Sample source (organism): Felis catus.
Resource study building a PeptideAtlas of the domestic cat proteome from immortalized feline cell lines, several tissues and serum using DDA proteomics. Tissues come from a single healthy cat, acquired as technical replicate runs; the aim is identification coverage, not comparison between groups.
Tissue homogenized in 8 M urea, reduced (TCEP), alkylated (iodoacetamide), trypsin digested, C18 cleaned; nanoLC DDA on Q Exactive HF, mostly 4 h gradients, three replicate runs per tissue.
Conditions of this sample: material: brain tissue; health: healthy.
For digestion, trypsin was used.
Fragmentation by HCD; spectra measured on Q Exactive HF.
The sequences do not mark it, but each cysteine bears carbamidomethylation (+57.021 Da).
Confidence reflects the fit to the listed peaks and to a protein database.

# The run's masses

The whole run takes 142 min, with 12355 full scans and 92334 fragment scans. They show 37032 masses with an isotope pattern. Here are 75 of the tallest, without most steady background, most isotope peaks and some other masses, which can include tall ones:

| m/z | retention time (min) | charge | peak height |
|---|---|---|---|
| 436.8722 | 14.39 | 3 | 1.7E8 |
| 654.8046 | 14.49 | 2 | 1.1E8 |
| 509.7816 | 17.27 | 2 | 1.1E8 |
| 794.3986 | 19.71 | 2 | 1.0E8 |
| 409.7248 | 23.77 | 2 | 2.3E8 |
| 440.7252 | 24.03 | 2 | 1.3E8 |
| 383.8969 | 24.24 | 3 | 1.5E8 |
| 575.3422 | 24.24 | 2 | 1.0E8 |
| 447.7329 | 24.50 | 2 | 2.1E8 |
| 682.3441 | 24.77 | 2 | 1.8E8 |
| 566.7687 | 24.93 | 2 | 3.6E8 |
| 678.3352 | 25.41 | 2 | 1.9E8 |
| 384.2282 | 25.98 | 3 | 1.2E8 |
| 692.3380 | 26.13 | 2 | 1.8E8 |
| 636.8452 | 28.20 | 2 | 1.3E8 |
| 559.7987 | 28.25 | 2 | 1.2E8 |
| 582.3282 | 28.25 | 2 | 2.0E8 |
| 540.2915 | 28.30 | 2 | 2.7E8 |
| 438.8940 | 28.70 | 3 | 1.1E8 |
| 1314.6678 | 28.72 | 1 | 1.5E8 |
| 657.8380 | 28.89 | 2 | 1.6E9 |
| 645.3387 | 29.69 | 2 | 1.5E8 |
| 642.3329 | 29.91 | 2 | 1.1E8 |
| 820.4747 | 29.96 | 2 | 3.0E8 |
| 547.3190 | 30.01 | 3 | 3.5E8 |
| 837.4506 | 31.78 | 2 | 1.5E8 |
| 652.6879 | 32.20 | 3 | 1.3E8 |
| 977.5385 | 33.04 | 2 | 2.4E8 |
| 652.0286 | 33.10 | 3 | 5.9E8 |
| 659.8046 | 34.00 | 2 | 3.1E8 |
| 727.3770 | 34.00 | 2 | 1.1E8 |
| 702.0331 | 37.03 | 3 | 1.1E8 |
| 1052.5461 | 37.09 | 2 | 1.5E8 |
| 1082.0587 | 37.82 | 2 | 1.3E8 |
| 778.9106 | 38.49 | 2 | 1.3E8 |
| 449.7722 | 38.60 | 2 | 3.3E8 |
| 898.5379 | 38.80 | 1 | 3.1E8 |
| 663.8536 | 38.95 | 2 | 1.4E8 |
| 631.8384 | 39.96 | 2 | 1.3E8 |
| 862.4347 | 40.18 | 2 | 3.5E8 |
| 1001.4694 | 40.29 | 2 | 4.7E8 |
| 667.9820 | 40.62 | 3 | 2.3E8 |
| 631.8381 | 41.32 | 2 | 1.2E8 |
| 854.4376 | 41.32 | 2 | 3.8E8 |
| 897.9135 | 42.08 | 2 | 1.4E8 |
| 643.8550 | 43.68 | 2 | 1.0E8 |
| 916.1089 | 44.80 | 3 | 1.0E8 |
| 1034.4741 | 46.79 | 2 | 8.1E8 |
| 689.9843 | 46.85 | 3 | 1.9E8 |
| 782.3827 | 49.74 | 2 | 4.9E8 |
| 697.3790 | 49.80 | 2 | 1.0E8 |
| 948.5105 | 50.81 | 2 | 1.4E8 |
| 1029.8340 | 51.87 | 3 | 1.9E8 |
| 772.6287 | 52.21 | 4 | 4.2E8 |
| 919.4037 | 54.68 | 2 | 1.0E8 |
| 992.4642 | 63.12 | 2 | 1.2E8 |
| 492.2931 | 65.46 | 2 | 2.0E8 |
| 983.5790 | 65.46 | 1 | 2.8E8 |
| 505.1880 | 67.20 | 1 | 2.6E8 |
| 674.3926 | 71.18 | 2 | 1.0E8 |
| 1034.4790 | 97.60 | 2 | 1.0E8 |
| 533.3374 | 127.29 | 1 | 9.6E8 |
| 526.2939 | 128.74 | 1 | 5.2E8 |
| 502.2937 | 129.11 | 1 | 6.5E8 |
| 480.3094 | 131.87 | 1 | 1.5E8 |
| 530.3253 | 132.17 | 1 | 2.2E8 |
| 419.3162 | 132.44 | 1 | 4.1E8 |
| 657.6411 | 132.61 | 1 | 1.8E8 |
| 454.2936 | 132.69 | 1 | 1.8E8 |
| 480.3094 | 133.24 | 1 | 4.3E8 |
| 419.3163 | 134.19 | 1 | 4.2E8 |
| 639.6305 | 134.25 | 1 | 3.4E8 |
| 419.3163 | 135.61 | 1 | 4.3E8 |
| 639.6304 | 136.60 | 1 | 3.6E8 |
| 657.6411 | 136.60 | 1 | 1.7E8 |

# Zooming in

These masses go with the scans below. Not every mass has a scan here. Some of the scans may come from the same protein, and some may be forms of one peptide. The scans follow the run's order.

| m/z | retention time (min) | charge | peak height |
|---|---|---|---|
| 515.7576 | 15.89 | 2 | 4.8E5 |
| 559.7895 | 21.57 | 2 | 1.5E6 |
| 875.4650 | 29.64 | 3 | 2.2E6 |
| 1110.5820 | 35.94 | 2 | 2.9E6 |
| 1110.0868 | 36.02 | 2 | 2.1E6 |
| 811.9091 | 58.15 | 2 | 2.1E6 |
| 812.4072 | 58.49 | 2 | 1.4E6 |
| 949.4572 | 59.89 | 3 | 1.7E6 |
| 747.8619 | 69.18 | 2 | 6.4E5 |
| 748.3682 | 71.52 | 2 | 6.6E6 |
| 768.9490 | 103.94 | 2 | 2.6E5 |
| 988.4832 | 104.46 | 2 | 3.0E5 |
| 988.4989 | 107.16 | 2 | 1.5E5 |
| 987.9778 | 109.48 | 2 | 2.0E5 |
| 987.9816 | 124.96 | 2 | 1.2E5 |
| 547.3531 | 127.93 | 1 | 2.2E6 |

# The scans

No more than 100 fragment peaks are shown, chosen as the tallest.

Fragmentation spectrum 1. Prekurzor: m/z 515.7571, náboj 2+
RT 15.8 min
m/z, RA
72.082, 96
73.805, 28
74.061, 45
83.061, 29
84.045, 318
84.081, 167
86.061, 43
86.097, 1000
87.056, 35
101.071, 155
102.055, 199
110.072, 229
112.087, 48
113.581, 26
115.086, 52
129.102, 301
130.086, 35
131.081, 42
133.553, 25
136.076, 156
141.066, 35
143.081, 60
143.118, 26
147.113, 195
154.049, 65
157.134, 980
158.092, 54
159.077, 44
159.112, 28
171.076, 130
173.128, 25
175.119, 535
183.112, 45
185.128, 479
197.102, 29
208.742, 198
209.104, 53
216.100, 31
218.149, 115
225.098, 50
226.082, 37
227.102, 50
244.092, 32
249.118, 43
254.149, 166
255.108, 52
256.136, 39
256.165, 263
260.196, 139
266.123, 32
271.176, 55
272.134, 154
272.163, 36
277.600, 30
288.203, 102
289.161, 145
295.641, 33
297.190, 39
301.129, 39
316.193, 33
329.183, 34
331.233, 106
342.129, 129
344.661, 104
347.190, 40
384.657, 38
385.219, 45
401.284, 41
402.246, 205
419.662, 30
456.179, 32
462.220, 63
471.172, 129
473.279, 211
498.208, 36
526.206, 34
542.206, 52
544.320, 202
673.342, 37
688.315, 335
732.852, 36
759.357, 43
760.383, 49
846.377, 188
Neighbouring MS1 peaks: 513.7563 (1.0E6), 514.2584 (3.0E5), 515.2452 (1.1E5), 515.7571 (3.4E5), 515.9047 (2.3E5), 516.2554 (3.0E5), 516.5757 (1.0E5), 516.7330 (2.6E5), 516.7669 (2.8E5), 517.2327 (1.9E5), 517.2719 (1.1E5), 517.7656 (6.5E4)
Assigned peaks:
84.045: imm E-H2O
84.081: imm K-NH3
86.097: imm L/I
102.055: imm E
129.102: y1-H2O
130.086: y1-NH3
147.113: y1
157.134: a2
185.128: b2
218.149: y2
254.149: b3-H2O
272.163: b3
329.183: y3-H2O
342.129: internal PED
344.661: y6^2
347.190: y3
462.220: y4
471.172: internal PEDE
542.206: internal PEDEA
688.315: y6
759.357: y7
846.377: y8
Leading candidate: ALSAPEDEAK
Confidence: 0.99

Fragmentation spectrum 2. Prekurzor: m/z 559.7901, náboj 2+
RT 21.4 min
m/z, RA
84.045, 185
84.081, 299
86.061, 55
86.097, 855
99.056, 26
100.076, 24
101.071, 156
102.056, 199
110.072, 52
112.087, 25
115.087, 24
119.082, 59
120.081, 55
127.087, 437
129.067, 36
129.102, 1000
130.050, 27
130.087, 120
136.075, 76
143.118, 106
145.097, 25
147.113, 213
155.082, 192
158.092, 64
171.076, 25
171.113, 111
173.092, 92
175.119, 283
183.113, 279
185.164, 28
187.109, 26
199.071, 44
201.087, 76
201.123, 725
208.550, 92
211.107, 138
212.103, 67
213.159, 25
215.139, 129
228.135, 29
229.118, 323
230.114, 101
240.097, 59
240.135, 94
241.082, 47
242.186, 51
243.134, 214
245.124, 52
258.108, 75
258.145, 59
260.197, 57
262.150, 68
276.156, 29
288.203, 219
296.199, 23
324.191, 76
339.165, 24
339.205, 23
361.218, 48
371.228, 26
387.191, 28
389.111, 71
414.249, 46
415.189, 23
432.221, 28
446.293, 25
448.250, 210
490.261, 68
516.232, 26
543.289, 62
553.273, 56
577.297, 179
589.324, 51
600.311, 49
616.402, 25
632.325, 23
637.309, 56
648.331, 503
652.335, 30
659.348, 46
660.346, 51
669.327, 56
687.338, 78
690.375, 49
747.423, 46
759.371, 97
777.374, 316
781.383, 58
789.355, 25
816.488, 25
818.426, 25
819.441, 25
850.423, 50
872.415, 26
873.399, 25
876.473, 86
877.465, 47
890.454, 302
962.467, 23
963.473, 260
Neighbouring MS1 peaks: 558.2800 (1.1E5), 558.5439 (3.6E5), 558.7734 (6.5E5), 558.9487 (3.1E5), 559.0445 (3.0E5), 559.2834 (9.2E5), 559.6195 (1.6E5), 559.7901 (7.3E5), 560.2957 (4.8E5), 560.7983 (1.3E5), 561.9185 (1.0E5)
Assigned peaks:
84.045: imm E-H2O
86.097: imm L/I
102.056: a1
112.087: imm R-NH3
158.092: y1-NH3
175.119: y1
201.123: a2
211.107: b2-H2O
229.118: b2
245.124: y2-NH3
262.150: y2
324.191: b3-H2O
361.218: y3
448.250: y4
577.297: y5
648.331: y6
759.371: y7-H2O
777.374: y7
890.454: y8
Leading candidate: EVLEAESVSR
Confidence: 0.99

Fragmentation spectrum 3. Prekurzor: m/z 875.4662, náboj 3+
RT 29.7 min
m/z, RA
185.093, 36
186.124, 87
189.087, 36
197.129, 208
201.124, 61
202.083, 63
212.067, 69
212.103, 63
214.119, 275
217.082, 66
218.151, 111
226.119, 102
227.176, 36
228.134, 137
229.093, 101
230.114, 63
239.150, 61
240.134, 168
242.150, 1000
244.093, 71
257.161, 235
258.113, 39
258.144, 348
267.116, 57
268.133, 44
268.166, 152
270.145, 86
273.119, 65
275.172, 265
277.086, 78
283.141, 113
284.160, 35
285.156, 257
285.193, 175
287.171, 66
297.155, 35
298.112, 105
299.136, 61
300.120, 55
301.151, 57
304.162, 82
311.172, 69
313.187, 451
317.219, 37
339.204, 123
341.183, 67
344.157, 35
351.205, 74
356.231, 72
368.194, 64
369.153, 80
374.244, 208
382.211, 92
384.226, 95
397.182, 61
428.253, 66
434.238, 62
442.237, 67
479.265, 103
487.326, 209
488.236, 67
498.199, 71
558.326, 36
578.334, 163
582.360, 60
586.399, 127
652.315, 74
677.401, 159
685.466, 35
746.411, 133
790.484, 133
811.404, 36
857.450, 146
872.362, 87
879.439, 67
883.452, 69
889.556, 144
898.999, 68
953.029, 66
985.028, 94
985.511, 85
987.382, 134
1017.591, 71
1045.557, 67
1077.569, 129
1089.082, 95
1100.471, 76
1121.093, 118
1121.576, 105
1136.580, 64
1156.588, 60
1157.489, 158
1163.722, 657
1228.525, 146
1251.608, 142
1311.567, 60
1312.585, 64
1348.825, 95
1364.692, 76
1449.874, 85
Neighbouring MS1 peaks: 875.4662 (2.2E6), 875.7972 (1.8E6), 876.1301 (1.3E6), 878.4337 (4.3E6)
Assigned peaks:
202.083: internal SGG
212.103: internal AAS-H2O
214.119: internal AAA
230.114: internal AAS
242.150: b3
244.093: internal AGD
257.161: y2-H2O
258.144: y2-NH3
273.119: internal ASGG
275.172: y2
285.193: a4
287.171: internal TGK
301.151: internal AAAS
313.187: b4
351.205: internal PGPV
356.231: y3-H2O
374.244: y3
382.211: internal GPVQ
384.226: b5
479.265: internal PGPVQ
487.326: y4
578.334: internal PGPVQV
582.360: y11^2
586.399: y5
685.466: y6
898.999: y17^2
953.029: y19-CH4SO^2
985.028: y19^2
1077.569: y22^2
1089.082: y23-CH4SO^2
1121.093: y23^2
1156.588: y24^2
1157.489: b14-H2O
1163.722: y11
1348.825: y13
1449.874: y14
Leading candidate: AVAAASGGAGDAM(ox)ETGKPGPVQVVLVQK
Confidence: 0.99

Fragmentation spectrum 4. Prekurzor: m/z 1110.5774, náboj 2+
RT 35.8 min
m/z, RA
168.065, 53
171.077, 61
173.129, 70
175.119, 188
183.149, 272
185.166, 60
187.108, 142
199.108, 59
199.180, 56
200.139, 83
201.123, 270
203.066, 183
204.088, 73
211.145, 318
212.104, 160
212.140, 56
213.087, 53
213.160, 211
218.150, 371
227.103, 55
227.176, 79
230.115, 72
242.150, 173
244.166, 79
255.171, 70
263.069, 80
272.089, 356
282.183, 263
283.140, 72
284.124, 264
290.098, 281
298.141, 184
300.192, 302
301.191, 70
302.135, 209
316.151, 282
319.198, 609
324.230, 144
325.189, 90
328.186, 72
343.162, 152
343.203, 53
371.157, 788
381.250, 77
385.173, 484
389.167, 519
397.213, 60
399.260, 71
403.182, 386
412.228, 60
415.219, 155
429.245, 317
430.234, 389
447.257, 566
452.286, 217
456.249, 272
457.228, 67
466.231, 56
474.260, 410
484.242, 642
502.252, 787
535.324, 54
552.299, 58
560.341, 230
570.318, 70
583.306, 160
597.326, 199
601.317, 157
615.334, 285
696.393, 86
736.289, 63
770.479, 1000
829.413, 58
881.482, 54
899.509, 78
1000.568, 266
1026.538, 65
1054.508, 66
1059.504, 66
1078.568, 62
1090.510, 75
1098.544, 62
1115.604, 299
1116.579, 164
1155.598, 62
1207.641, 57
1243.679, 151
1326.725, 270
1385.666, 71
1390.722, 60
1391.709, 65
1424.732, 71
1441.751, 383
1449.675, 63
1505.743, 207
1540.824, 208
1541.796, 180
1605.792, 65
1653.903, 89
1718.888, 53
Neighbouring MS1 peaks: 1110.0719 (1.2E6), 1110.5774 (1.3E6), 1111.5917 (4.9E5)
Assigned peaks:
173.129: a2
183.149: internal PL-CO
185.166: internal VL-CO
187.108: internal SV
199.108: internal EP-CO
199.180: internal LI-CO
200.139: y2-H2O
201.123: b2
203.066: internal SD
211.145: internal PL
212.104: internal QT-H2O
213.160: internal VL
218.150: y2
227.103: internal EP
227.176: internal LI
230.115: internal QT
242.150: internal IQ
263.069: internal DM(ox)
272.089: internal SDS-H2O
282.183: internal SVL-H2O
284.124: internal DSV-H2O
290.098: internal SDS
298.141: b3-H2O
300.192: internal SVL
301.191: y3-H2O
302.135: internal DSV
316.151: b3
319.198: y3
324.230: internal PLI
328.186: internal LVD
385.173: b4-H2O
389.167: internal SDSV
399.260: internal SVLV
403.182: b4
415.219: internal DSVL
429.245: y4-H2O
430.234: y4-NH3
447.257: y4
452.286: internal PLIQ
484.242: b5-H2O
502.252: b5
560.341: y5
597.326: b6-H2O
615.334: b6
696.393: b7-H2O
770.479: y7
899.509: y8
1000.568: y9
1115.604: y10
1243.679: y11
1326.725: y12-CH4SO
1390.722: y12
1441.751: y13-CH4SO
1449.675: b13
1505.743: y13
1540.824: y14-CH4SO
1653.903: y15-CH4SO
Leading candidate: ISDSVLVDM(ox)KDTEPLIQTAK at M+1
Confidence: 0.99

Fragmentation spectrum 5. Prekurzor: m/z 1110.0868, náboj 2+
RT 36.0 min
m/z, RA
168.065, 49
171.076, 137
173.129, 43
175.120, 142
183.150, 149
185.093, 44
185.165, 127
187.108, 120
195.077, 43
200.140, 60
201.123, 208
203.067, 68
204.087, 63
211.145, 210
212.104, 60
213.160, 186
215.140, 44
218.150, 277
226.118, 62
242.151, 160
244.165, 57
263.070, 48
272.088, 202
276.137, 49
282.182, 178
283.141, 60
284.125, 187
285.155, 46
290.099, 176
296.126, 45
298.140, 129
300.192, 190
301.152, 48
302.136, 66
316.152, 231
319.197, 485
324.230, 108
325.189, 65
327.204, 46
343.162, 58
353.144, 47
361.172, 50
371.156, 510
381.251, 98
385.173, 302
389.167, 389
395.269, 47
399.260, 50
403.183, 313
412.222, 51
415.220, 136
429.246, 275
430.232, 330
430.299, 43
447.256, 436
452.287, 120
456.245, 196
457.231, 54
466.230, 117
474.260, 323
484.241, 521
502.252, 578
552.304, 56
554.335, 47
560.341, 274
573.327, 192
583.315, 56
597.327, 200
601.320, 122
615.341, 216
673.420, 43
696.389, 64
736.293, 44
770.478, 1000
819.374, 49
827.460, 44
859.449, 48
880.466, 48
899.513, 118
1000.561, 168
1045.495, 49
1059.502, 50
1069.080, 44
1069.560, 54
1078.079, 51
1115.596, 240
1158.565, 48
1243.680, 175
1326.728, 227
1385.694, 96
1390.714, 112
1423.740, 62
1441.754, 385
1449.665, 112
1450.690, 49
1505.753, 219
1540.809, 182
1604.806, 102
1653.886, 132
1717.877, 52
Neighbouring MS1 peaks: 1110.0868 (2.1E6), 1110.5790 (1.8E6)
Assigned peaks:
173.129: a2
183.150: internal PL-CO
185.165: internal VL-CO
187.108: internal SV
200.140: y2-H2O
201.123: b2
203.067: internal SD
211.145: internal PL
213.160: internal VL
218.150: y2
242.151: internal IQ
263.070: internal DM(ox)
272.088: internal SDS-H2O
276.137: internal M(ox)K
282.182: internal SVL-H2O
283.141: internal QTA-H2O
284.125: internal DSV-H2O
290.099: internal SDS
298.140: b3-H2O
300.192: internal SVL
301.152: internal QTA
302.136: internal DSV
316.152: b3
319.197: y3
324.230: internal PLI
385.173: b4-H2O
389.167: internal SDSV
399.260: internal SVLV
403.183: b4
415.220: internal DSVL
429.246: y4-H2O
430.232: y4-NH3
447.256: y4
452.287: internal PLIQ
484.241: b5-H2O
502.252: b5
560.341: y5
597.327: b6-H2O
615.341: b6
673.420: y6
696.389: b7-H2O
770.478: y7
827.460: y15-CH4SO^2
859.449: y15^2
899.513: y8
1000.561: y9
1078.079: precursor-CH4SO^2
1115.596: y10
1243.680: y11
1326.728: y12-CH4SO
1390.714: y12
1441.754: y13-CH4SO
1449.665: b13
1505.753: y13
1604.806: y14
1717.877: y15
Leading candidate: ISDSVLVDM(ox)KDTEPLIQTAK
Confidence: 0.99

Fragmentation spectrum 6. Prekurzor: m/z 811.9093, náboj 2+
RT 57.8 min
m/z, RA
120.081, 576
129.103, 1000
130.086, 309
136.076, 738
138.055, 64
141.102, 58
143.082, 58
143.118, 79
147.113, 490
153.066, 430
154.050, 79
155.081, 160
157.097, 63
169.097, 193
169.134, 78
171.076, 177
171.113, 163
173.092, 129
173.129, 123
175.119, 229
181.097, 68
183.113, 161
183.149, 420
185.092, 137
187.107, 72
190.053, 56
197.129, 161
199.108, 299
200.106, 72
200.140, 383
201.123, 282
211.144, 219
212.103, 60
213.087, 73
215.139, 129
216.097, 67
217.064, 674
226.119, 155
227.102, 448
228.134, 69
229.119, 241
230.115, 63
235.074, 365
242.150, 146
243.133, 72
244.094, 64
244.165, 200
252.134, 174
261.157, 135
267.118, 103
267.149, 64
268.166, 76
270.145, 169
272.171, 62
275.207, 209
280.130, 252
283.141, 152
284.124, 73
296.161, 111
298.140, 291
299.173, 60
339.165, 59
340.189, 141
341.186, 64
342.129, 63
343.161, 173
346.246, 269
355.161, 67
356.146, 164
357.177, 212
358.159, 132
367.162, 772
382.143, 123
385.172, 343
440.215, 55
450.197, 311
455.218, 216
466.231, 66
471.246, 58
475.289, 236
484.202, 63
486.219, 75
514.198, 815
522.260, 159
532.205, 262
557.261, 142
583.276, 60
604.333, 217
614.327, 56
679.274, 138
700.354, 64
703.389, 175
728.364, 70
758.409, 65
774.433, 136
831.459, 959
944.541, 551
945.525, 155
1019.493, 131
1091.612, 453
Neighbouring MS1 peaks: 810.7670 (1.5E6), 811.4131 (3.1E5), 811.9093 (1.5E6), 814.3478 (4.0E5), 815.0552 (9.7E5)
Assigned peaks:
120.081: imm F
129.103: y1-H2O
130.086: y1-NH3
147.113: y1
171.076: a2
228.134: internal GAV
242.150: internal LGA
270.145: a3
275.207: y2
280.130: b3-H2O
298.140: b3
346.246: y3
357.177: a4
358.159: internal VEE
367.162: b4-H2O
382.143: internal SM(ox)F
385.172: b4
475.289: y4
514.198: b5-H2O
532.205: b5
604.333: y5
679.274: b6
703.389: y6
728.364: b7-CH4SO
774.433: y7
831.459: y8
944.541: y9
1019.493: b10
1091.612: y10
Leading candidate: (pyro)-QSVSM(ox)FLGAVEEAKK
Confidence: 0.99

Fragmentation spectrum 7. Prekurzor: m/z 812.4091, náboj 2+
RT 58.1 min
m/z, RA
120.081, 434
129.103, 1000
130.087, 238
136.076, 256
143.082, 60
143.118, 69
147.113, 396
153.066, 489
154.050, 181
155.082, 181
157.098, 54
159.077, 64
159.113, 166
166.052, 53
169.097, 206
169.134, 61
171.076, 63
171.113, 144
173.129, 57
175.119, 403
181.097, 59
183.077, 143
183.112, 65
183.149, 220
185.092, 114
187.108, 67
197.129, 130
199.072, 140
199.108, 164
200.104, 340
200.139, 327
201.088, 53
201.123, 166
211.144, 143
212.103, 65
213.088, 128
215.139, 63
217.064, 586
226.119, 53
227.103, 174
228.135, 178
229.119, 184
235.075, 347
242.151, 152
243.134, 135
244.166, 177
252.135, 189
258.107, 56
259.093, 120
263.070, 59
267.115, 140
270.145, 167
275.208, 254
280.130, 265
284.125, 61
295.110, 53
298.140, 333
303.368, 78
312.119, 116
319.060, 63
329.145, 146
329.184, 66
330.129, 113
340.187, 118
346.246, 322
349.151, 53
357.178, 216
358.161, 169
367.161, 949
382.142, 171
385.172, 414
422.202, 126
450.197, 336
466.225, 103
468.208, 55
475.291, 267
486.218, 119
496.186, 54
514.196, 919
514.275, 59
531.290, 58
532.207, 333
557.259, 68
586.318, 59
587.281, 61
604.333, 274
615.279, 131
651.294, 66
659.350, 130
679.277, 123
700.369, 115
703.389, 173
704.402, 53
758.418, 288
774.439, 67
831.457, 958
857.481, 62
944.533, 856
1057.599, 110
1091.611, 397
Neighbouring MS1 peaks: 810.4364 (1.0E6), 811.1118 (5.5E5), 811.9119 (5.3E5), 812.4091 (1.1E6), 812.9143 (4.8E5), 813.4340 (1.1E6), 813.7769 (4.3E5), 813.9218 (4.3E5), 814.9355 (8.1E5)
Against scan 6, the neutral mass is about 1.00 Da heavier. The peaks in common include scan 6's y3, y4, y5, y6, y7, y8, y9 and y10.
Assigned peaks:
120.081: imm F
129.103: y1-H2O
130.087: y1-NH3
147.113: y1
199.072: b2-NH3
228.135: internal GAV
242.151: internal LGA
275.208: y2
298.140: b3-NH3
312.119: internal EEA-H2O
329.184: internal EAK
330.129: internal EEA
346.246: y3
357.178: internal GAVE
358.161: internal VEE
385.172: b4-NH3
475.291: y4
586.318: y5-H2O
604.333: y5
703.389: y6
774.439: y7
831.457: y8
944.533: y9
1091.611: y10
Leading candidate: QSVSMFLGAVEEAKK
Confidence: 0.90

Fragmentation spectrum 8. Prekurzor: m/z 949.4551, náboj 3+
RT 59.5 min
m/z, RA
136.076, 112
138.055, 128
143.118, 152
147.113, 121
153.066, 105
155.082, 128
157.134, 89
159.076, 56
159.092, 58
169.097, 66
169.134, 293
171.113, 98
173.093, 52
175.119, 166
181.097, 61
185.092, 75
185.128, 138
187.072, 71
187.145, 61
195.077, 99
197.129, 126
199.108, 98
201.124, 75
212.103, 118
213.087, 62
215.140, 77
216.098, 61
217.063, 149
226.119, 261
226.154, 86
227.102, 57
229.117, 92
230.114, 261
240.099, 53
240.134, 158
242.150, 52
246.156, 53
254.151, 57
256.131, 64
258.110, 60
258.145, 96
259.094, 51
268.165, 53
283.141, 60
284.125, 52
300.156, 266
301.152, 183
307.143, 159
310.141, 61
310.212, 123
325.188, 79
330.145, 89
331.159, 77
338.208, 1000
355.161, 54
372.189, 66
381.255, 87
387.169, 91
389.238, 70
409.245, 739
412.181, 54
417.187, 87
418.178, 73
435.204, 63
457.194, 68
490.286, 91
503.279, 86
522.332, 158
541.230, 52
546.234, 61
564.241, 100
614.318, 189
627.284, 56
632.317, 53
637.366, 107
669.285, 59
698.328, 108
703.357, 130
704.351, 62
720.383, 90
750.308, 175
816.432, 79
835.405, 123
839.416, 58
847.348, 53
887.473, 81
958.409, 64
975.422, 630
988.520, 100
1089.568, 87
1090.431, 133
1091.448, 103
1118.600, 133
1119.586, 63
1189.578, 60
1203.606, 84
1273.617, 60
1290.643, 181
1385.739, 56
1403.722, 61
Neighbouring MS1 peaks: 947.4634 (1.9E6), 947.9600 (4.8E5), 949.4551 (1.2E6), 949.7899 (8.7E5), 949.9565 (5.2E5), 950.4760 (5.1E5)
Assigned peaks:
147.113: y1
159.092: imm W
212.103: b2-H2O
213.087: b2-NH3
230.114: b2
258.145: y2-H2O
283.141: b3-H2O
284.125: b3-NH3
301.152: b3
355.161: b4-NH3
372.189: b4
389.238: y3
490.286: y4
627.284: b6-H2O
703.357: y6-NH3
720.383: y6
835.405: y7
847.348: b8
1118.600: y10
1273.617: y24^2
1385.739: y13
Leading candidate: TQAASWSDPTEETGPVAGILDTETLEK
Confidence: 0.90

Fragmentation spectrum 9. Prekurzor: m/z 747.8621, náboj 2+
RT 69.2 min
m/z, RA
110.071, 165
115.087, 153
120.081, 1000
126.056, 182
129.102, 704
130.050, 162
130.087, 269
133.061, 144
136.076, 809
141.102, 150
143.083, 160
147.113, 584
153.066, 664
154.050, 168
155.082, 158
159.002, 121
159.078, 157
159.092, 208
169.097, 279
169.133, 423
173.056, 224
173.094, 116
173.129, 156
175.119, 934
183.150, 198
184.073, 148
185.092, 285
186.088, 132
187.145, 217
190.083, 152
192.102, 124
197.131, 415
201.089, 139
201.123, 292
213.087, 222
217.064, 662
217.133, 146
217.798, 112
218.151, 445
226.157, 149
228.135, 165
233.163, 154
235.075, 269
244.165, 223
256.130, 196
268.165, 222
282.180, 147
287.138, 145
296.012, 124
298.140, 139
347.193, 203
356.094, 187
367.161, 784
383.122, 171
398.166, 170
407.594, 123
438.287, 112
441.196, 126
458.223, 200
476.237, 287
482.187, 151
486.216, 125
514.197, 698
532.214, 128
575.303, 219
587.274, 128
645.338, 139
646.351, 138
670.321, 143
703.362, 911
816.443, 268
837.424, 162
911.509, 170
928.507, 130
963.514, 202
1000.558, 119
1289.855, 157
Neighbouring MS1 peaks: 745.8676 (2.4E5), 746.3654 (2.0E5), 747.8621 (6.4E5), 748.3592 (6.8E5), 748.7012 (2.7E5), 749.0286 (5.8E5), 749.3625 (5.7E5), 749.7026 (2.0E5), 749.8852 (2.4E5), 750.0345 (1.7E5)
Compared with scan 6, this peptide measures about 128.09 Da lighter. Shared peaks include scan 6's b3, b5 and y1. Moved by the same mass: that scan's y3 to 218.151 (y2 here), y4 to 347.193 (y3 here), y5 to 476.237 (y4 here), y6 to 575.303 (y5 here), y8 to 703.362 (y7 here).
Assigned peaks:
120.081: imm F
129.102: y1-H2O
130.087: y1-NH3
147.113: y1
201.123: y2-NH3
218.151: y2
228.135: internal GAV
298.140: b3
347.193: y3
367.161: b4-H2O
458.223: y4-H2O
476.237: y4
514.197: b5-H2O
532.214: b5
575.303: y5
703.362: y7
816.443: y8
963.514: y9
Leading candidate: (pyro)-QSVSM(ox)FLGAVEEAK
Confidence: 0.99

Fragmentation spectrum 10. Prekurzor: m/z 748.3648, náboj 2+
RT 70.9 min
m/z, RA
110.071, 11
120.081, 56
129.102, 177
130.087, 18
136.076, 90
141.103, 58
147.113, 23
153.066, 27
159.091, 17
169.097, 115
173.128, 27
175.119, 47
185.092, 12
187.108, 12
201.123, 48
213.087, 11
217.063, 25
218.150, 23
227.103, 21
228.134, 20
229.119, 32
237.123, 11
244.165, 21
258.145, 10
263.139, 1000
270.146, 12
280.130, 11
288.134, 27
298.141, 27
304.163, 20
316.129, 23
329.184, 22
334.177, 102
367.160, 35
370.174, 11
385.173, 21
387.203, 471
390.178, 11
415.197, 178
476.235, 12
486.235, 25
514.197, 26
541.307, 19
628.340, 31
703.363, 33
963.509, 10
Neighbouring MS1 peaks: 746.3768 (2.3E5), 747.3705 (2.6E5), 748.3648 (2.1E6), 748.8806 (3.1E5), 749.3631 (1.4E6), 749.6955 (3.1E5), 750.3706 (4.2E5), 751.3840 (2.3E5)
Relative to scan 7, the neutral mass is about 128.09 Da lighter. Recurring here: scan 7's y1. Shifted by that mass: scan 7's y3 to 218.150 (y2 here), y5 to 476.235 (y4 here), y8 to 703.363 (y7 here), y10 to 963.509 (y9 here).
Assigned peaks:
120.081: imm F
129.102: y1-H2O
130.087: y1-NH3
147.113: y1
201.123: y2-NH3
218.150: y2
298.141: b3-NH3
329.184: y3-H2O
385.173: b4-NH3
476.235: y4
703.363: y7
963.509: y9
Leading candidate: QSVSMFLGAVEEAK
Confidence: 0.90

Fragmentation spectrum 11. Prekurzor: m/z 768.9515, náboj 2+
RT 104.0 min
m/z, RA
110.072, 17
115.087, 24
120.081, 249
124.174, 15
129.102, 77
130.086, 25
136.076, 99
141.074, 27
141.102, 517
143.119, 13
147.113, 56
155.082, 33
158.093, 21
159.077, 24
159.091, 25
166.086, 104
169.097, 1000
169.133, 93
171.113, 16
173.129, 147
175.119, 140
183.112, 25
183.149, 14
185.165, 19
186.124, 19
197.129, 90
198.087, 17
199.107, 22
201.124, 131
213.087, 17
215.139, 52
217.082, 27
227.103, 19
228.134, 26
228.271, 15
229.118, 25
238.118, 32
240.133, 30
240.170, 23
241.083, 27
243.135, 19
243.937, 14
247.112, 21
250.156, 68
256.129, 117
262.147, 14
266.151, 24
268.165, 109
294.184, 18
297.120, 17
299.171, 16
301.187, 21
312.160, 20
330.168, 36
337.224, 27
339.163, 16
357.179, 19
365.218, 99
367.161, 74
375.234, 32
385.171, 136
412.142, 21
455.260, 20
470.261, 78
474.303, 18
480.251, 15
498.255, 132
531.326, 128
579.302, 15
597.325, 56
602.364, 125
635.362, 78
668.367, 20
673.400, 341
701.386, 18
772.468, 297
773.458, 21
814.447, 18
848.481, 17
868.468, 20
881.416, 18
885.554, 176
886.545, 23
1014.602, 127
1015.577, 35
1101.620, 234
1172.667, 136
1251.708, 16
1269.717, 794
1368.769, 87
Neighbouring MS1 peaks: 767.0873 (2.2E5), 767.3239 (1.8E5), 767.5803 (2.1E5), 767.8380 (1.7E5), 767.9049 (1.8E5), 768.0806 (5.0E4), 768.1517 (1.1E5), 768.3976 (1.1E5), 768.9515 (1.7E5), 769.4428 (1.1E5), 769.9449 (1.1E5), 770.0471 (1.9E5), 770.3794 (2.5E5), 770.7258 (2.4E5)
Assigned peaks:
141.102: a2
143.119: internal VA-CO
158.093: y1-NH3
159.077: internal AS
169.097: b2
169.133: internal PV-CO
171.113: internal VA
173.129: internal LS-CO
175.119: y1
183.112: internal LS-H2O
197.129: internal PV
201.124: internal LS
215.139: internal EL-CO
217.082: internal SE
228.134: internal AGV
238.118: internal PAS-H2O
240.170: a3
243.135: internal EL
250.156: b3-H2O
256.129: internal PAS
268.165: b3
294.184: internal PVP
299.171: internal VAAG
330.168: internal SEL
337.224: a4
365.218: b4
375.234: y3
385.171: internal PASE
474.303: y4
498.255: internal PASEL
531.326: y5
597.325: internal PASELV
602.364: y6
635.362: y13^2
673.400: y7
772.468: y8
885.554: y9
1014.602: y10
1101.620: y11
1172.667: y12
1251.708: y13-H2O
1269.717: y13
Leading candidate: APVPASELVAAGVLSR
Confidence: 0.99

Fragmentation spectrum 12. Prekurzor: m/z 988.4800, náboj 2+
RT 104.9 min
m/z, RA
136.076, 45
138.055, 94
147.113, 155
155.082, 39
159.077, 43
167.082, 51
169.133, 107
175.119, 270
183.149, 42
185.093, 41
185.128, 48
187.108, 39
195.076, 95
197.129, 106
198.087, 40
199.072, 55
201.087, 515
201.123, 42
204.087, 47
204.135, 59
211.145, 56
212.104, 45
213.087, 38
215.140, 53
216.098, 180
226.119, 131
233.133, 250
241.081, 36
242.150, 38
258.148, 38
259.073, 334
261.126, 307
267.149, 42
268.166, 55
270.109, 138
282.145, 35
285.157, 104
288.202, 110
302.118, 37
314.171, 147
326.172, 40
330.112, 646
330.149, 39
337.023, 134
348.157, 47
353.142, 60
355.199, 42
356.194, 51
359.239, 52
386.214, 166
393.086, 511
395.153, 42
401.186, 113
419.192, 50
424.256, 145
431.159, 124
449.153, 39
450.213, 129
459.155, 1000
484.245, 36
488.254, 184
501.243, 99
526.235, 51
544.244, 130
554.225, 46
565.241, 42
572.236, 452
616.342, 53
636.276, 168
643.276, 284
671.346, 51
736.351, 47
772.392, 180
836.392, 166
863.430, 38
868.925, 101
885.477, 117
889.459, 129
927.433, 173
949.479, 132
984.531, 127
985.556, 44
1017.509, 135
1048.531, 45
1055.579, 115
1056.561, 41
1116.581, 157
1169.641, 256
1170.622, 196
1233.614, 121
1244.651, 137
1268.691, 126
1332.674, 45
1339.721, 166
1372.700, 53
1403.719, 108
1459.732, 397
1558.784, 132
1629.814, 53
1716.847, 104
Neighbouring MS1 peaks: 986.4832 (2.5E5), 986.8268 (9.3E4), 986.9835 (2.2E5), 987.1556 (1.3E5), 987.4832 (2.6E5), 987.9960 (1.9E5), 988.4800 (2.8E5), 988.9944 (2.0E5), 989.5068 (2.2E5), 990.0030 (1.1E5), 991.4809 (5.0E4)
Assigned peaks:
175.119: y1
386.214: y3-CH4SO
450.213: y3
501.243: y4-CH4SO
565.241: y4
636.276: y5
671.346: y6-CH4SO
772.392: y7-CH4SO
836.392: y7
885.477: y8-CH4SO
949.479: y8
1048.531: y9
1055.579: y10-CH4SO
1233.614: y11
1268.691: y12-CH4SO
1332.674: y12
1403.719: y13
Leading candidate: QMAEIAVNAVLTVADM(ox)QR
Confidence: 0.75
Next best: MQAEIAVNAVLTVADM(ox)QR 0.15
The peaks leave doubt about the order of one residue pair.

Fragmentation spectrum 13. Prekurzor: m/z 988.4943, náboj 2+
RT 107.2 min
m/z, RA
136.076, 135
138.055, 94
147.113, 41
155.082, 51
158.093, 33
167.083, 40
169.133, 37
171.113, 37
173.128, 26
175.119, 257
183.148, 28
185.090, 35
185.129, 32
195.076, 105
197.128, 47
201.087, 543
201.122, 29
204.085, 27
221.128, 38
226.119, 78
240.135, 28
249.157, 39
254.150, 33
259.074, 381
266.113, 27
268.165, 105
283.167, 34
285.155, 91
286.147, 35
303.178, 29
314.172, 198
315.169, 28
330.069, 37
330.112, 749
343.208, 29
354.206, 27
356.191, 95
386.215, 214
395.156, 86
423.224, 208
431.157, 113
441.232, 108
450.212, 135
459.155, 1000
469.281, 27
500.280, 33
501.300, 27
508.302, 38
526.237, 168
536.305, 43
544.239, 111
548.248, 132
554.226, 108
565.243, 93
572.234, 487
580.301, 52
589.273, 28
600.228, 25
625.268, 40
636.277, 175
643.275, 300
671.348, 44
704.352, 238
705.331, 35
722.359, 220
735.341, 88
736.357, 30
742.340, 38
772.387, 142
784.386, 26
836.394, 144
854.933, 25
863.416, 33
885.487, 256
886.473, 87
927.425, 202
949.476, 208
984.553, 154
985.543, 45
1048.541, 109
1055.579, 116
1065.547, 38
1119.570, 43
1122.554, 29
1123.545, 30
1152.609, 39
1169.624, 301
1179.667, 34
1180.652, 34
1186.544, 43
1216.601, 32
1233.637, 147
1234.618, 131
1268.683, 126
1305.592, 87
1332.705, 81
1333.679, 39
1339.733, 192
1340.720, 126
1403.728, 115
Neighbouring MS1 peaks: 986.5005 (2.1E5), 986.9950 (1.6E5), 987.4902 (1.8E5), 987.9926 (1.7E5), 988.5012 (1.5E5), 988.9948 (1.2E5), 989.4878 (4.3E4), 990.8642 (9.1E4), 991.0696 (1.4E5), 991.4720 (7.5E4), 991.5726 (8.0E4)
Assigned peaks:
158.093: y1-NH3
175.119: y1
286.147: y2-NH3
303.178: y2
386.215: y3-CH4SO
450.212: y3
565.243: y4
636.277: y5
671.348: y6-CH4SO
735.341: y6
836.394: y7
949.476: y8
984.553: y9-CH4SO
1048.541: y9
1055.579: y10-CH4SO
1119.570: y10
1169.624: y11-CH4SO
1216.601: y11-NH3
1233.637: y11
1332.705: y12
1339.733: y13-CH4SO
1340.720: b13
1403.728: y13
Leading candidate: QMAEIAVNAVLTVADM(ox)QR
Confidence: 0.95

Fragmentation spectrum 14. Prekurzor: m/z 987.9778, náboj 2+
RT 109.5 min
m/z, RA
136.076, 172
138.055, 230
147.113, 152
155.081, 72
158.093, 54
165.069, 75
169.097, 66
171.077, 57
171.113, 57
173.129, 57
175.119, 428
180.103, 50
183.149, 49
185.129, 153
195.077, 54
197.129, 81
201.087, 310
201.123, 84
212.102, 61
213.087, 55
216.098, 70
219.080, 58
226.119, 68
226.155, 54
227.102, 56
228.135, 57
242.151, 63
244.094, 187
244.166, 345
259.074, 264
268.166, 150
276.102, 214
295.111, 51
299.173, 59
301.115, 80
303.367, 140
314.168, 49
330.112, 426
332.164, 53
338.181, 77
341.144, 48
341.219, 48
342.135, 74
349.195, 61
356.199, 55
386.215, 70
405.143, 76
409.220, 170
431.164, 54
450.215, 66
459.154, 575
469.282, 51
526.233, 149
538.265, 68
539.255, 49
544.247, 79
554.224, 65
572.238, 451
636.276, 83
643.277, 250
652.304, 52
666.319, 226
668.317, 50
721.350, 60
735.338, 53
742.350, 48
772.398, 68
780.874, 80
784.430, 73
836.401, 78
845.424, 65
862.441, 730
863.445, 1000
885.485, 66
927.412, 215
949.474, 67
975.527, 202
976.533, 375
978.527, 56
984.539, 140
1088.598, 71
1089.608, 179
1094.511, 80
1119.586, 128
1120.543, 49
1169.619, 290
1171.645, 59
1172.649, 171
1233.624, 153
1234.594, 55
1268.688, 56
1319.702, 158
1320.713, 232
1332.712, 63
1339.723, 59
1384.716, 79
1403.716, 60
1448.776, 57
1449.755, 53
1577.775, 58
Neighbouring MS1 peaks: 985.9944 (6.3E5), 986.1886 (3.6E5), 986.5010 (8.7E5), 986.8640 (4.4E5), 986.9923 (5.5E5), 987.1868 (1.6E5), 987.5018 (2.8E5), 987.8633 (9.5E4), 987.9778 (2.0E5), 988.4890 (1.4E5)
Relative to scan 13, this peptide measures about 1.03 Da lighter. Recurring here: scan 13's y5, y6, y7, y8, y10, y11, y12 and y13.
Assigned peaks:
158.093: y1-NH3
175.119: y1
195.077: b2-CH4SO
259.074: b2
314.168: internal AEI
330.112: b3
386.215: y3-CH4SO
450.215: y3
459.154: b4
544.247: a5
554.224: b5-H2O
572.238: b5
636.276: y5
643.277: b6
735.338: y6
742.350: b7
772.398: y7-CH4SO
836.401: y7
927.412: b9
949.474: y8
1119.586: y10
1169.619: y11-CH4SO
1233.624: y11
1268.688: y12-CH4SO
1332.712: y12
1339.723: y13-CH4SO
1403.716: y13
Leading candidate: (pyro)-QM(ox)AEIAVNAVLTVADM(ox)QR
Confidence: 0.99

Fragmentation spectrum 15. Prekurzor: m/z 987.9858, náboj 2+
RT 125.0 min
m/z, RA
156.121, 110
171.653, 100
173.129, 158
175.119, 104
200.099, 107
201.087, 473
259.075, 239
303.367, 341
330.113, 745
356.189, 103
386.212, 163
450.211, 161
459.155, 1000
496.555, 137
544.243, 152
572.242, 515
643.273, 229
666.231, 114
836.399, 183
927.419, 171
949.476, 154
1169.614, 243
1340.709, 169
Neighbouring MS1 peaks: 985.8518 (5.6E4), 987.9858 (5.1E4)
Same precursor as scan 14, but 15 min later. Recurring here: scan 14's b4, b5, b6, b9, y1, y3, y7 and y8.
Assigned peaks:
175.119: y1
201.087: internal AE
259.075: b2
330.113: b3
386.212: y3-CH4SO
450.211: y3
459.155: b4
544.243: a5
572.242: b5
643.273: b6
836.399: y7
927.419: b9
949.476: y8
Leading candidate: (pyro)-QM(ox)AEIAVNAVLTVADM(ox)QR
Confidence: 0.99

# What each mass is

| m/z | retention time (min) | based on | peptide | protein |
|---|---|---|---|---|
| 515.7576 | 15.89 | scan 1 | ALSAPEDEAK | PYGM |
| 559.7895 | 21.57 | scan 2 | EVLEAESVSR | PYGM |
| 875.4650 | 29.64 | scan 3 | AVAAASGGAGDAM(ox)ETGKPGPVQVVLVQK | ATL3 |
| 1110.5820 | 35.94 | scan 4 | ISDSVLVDM(ox)KDTEPLIQTAK at M+1 | CCT5 |
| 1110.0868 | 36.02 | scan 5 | ISDSVLVDM(ox)KDTEPLIQTAK | CCT5 |
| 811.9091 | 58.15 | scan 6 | (pyro)-QSVSM(ox)FLGAVEEAKK | ALDH7A1 |
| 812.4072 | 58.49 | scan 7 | QSVSMFLGAVEEAKK | ALDH7A1 |
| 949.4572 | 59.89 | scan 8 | TQAASWSDPTEETGPVAGILDTETLEK | PYGM |
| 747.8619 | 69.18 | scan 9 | (pyro)-QSVSM(ox)FLGAVEEAK | ALDH7A1 |
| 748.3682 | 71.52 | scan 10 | QSVSMFLGAVEEAK | ALDH7A1 |
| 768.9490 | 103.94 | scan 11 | APVPASELVAAGVLSR | PYGM |
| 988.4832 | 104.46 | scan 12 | QMAEIAVNAVLTVADM(ox)QR (uncertain) | CCT5, if the peptide is right |
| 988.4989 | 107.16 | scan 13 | QMAEIAVNAVLTVADM(ox)QR | CCT5 |
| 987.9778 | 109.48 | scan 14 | (pyro)-QM(ox)AEIAVNAVLTVADM(ox)QR | CCT5 |
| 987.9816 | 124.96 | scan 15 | (pyro)-QM(ox)AEIAVNAVLTVADM(ox)QR | CCT5 |
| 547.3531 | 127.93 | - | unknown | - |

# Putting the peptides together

- Scans 1, 2, 8 and 11: 4 peptides of Plectin (PYGM, A0ABI7VWS5). These scans cover residues 3211-3220, 3351-3366, 3716-3725 and 4306-4332 of its 4588 residues.
- Scans 4, 5, 13, 14 and 15: 2 peptides of T-complex protein 1 subunit epsilon (CCT5, A0ABI7YZ56). These scans cover residues 151-170 and 184-201 of its 541 residues. Scan 12 may belong here too.
- Scans 6, 7, 9 and 10: 2 peptides of aldehyde dehydrogenase (NAD(+)) (ALDH7A1, A0ABI7ZYH5). These scans cover residues 451-465 of its 714 residues.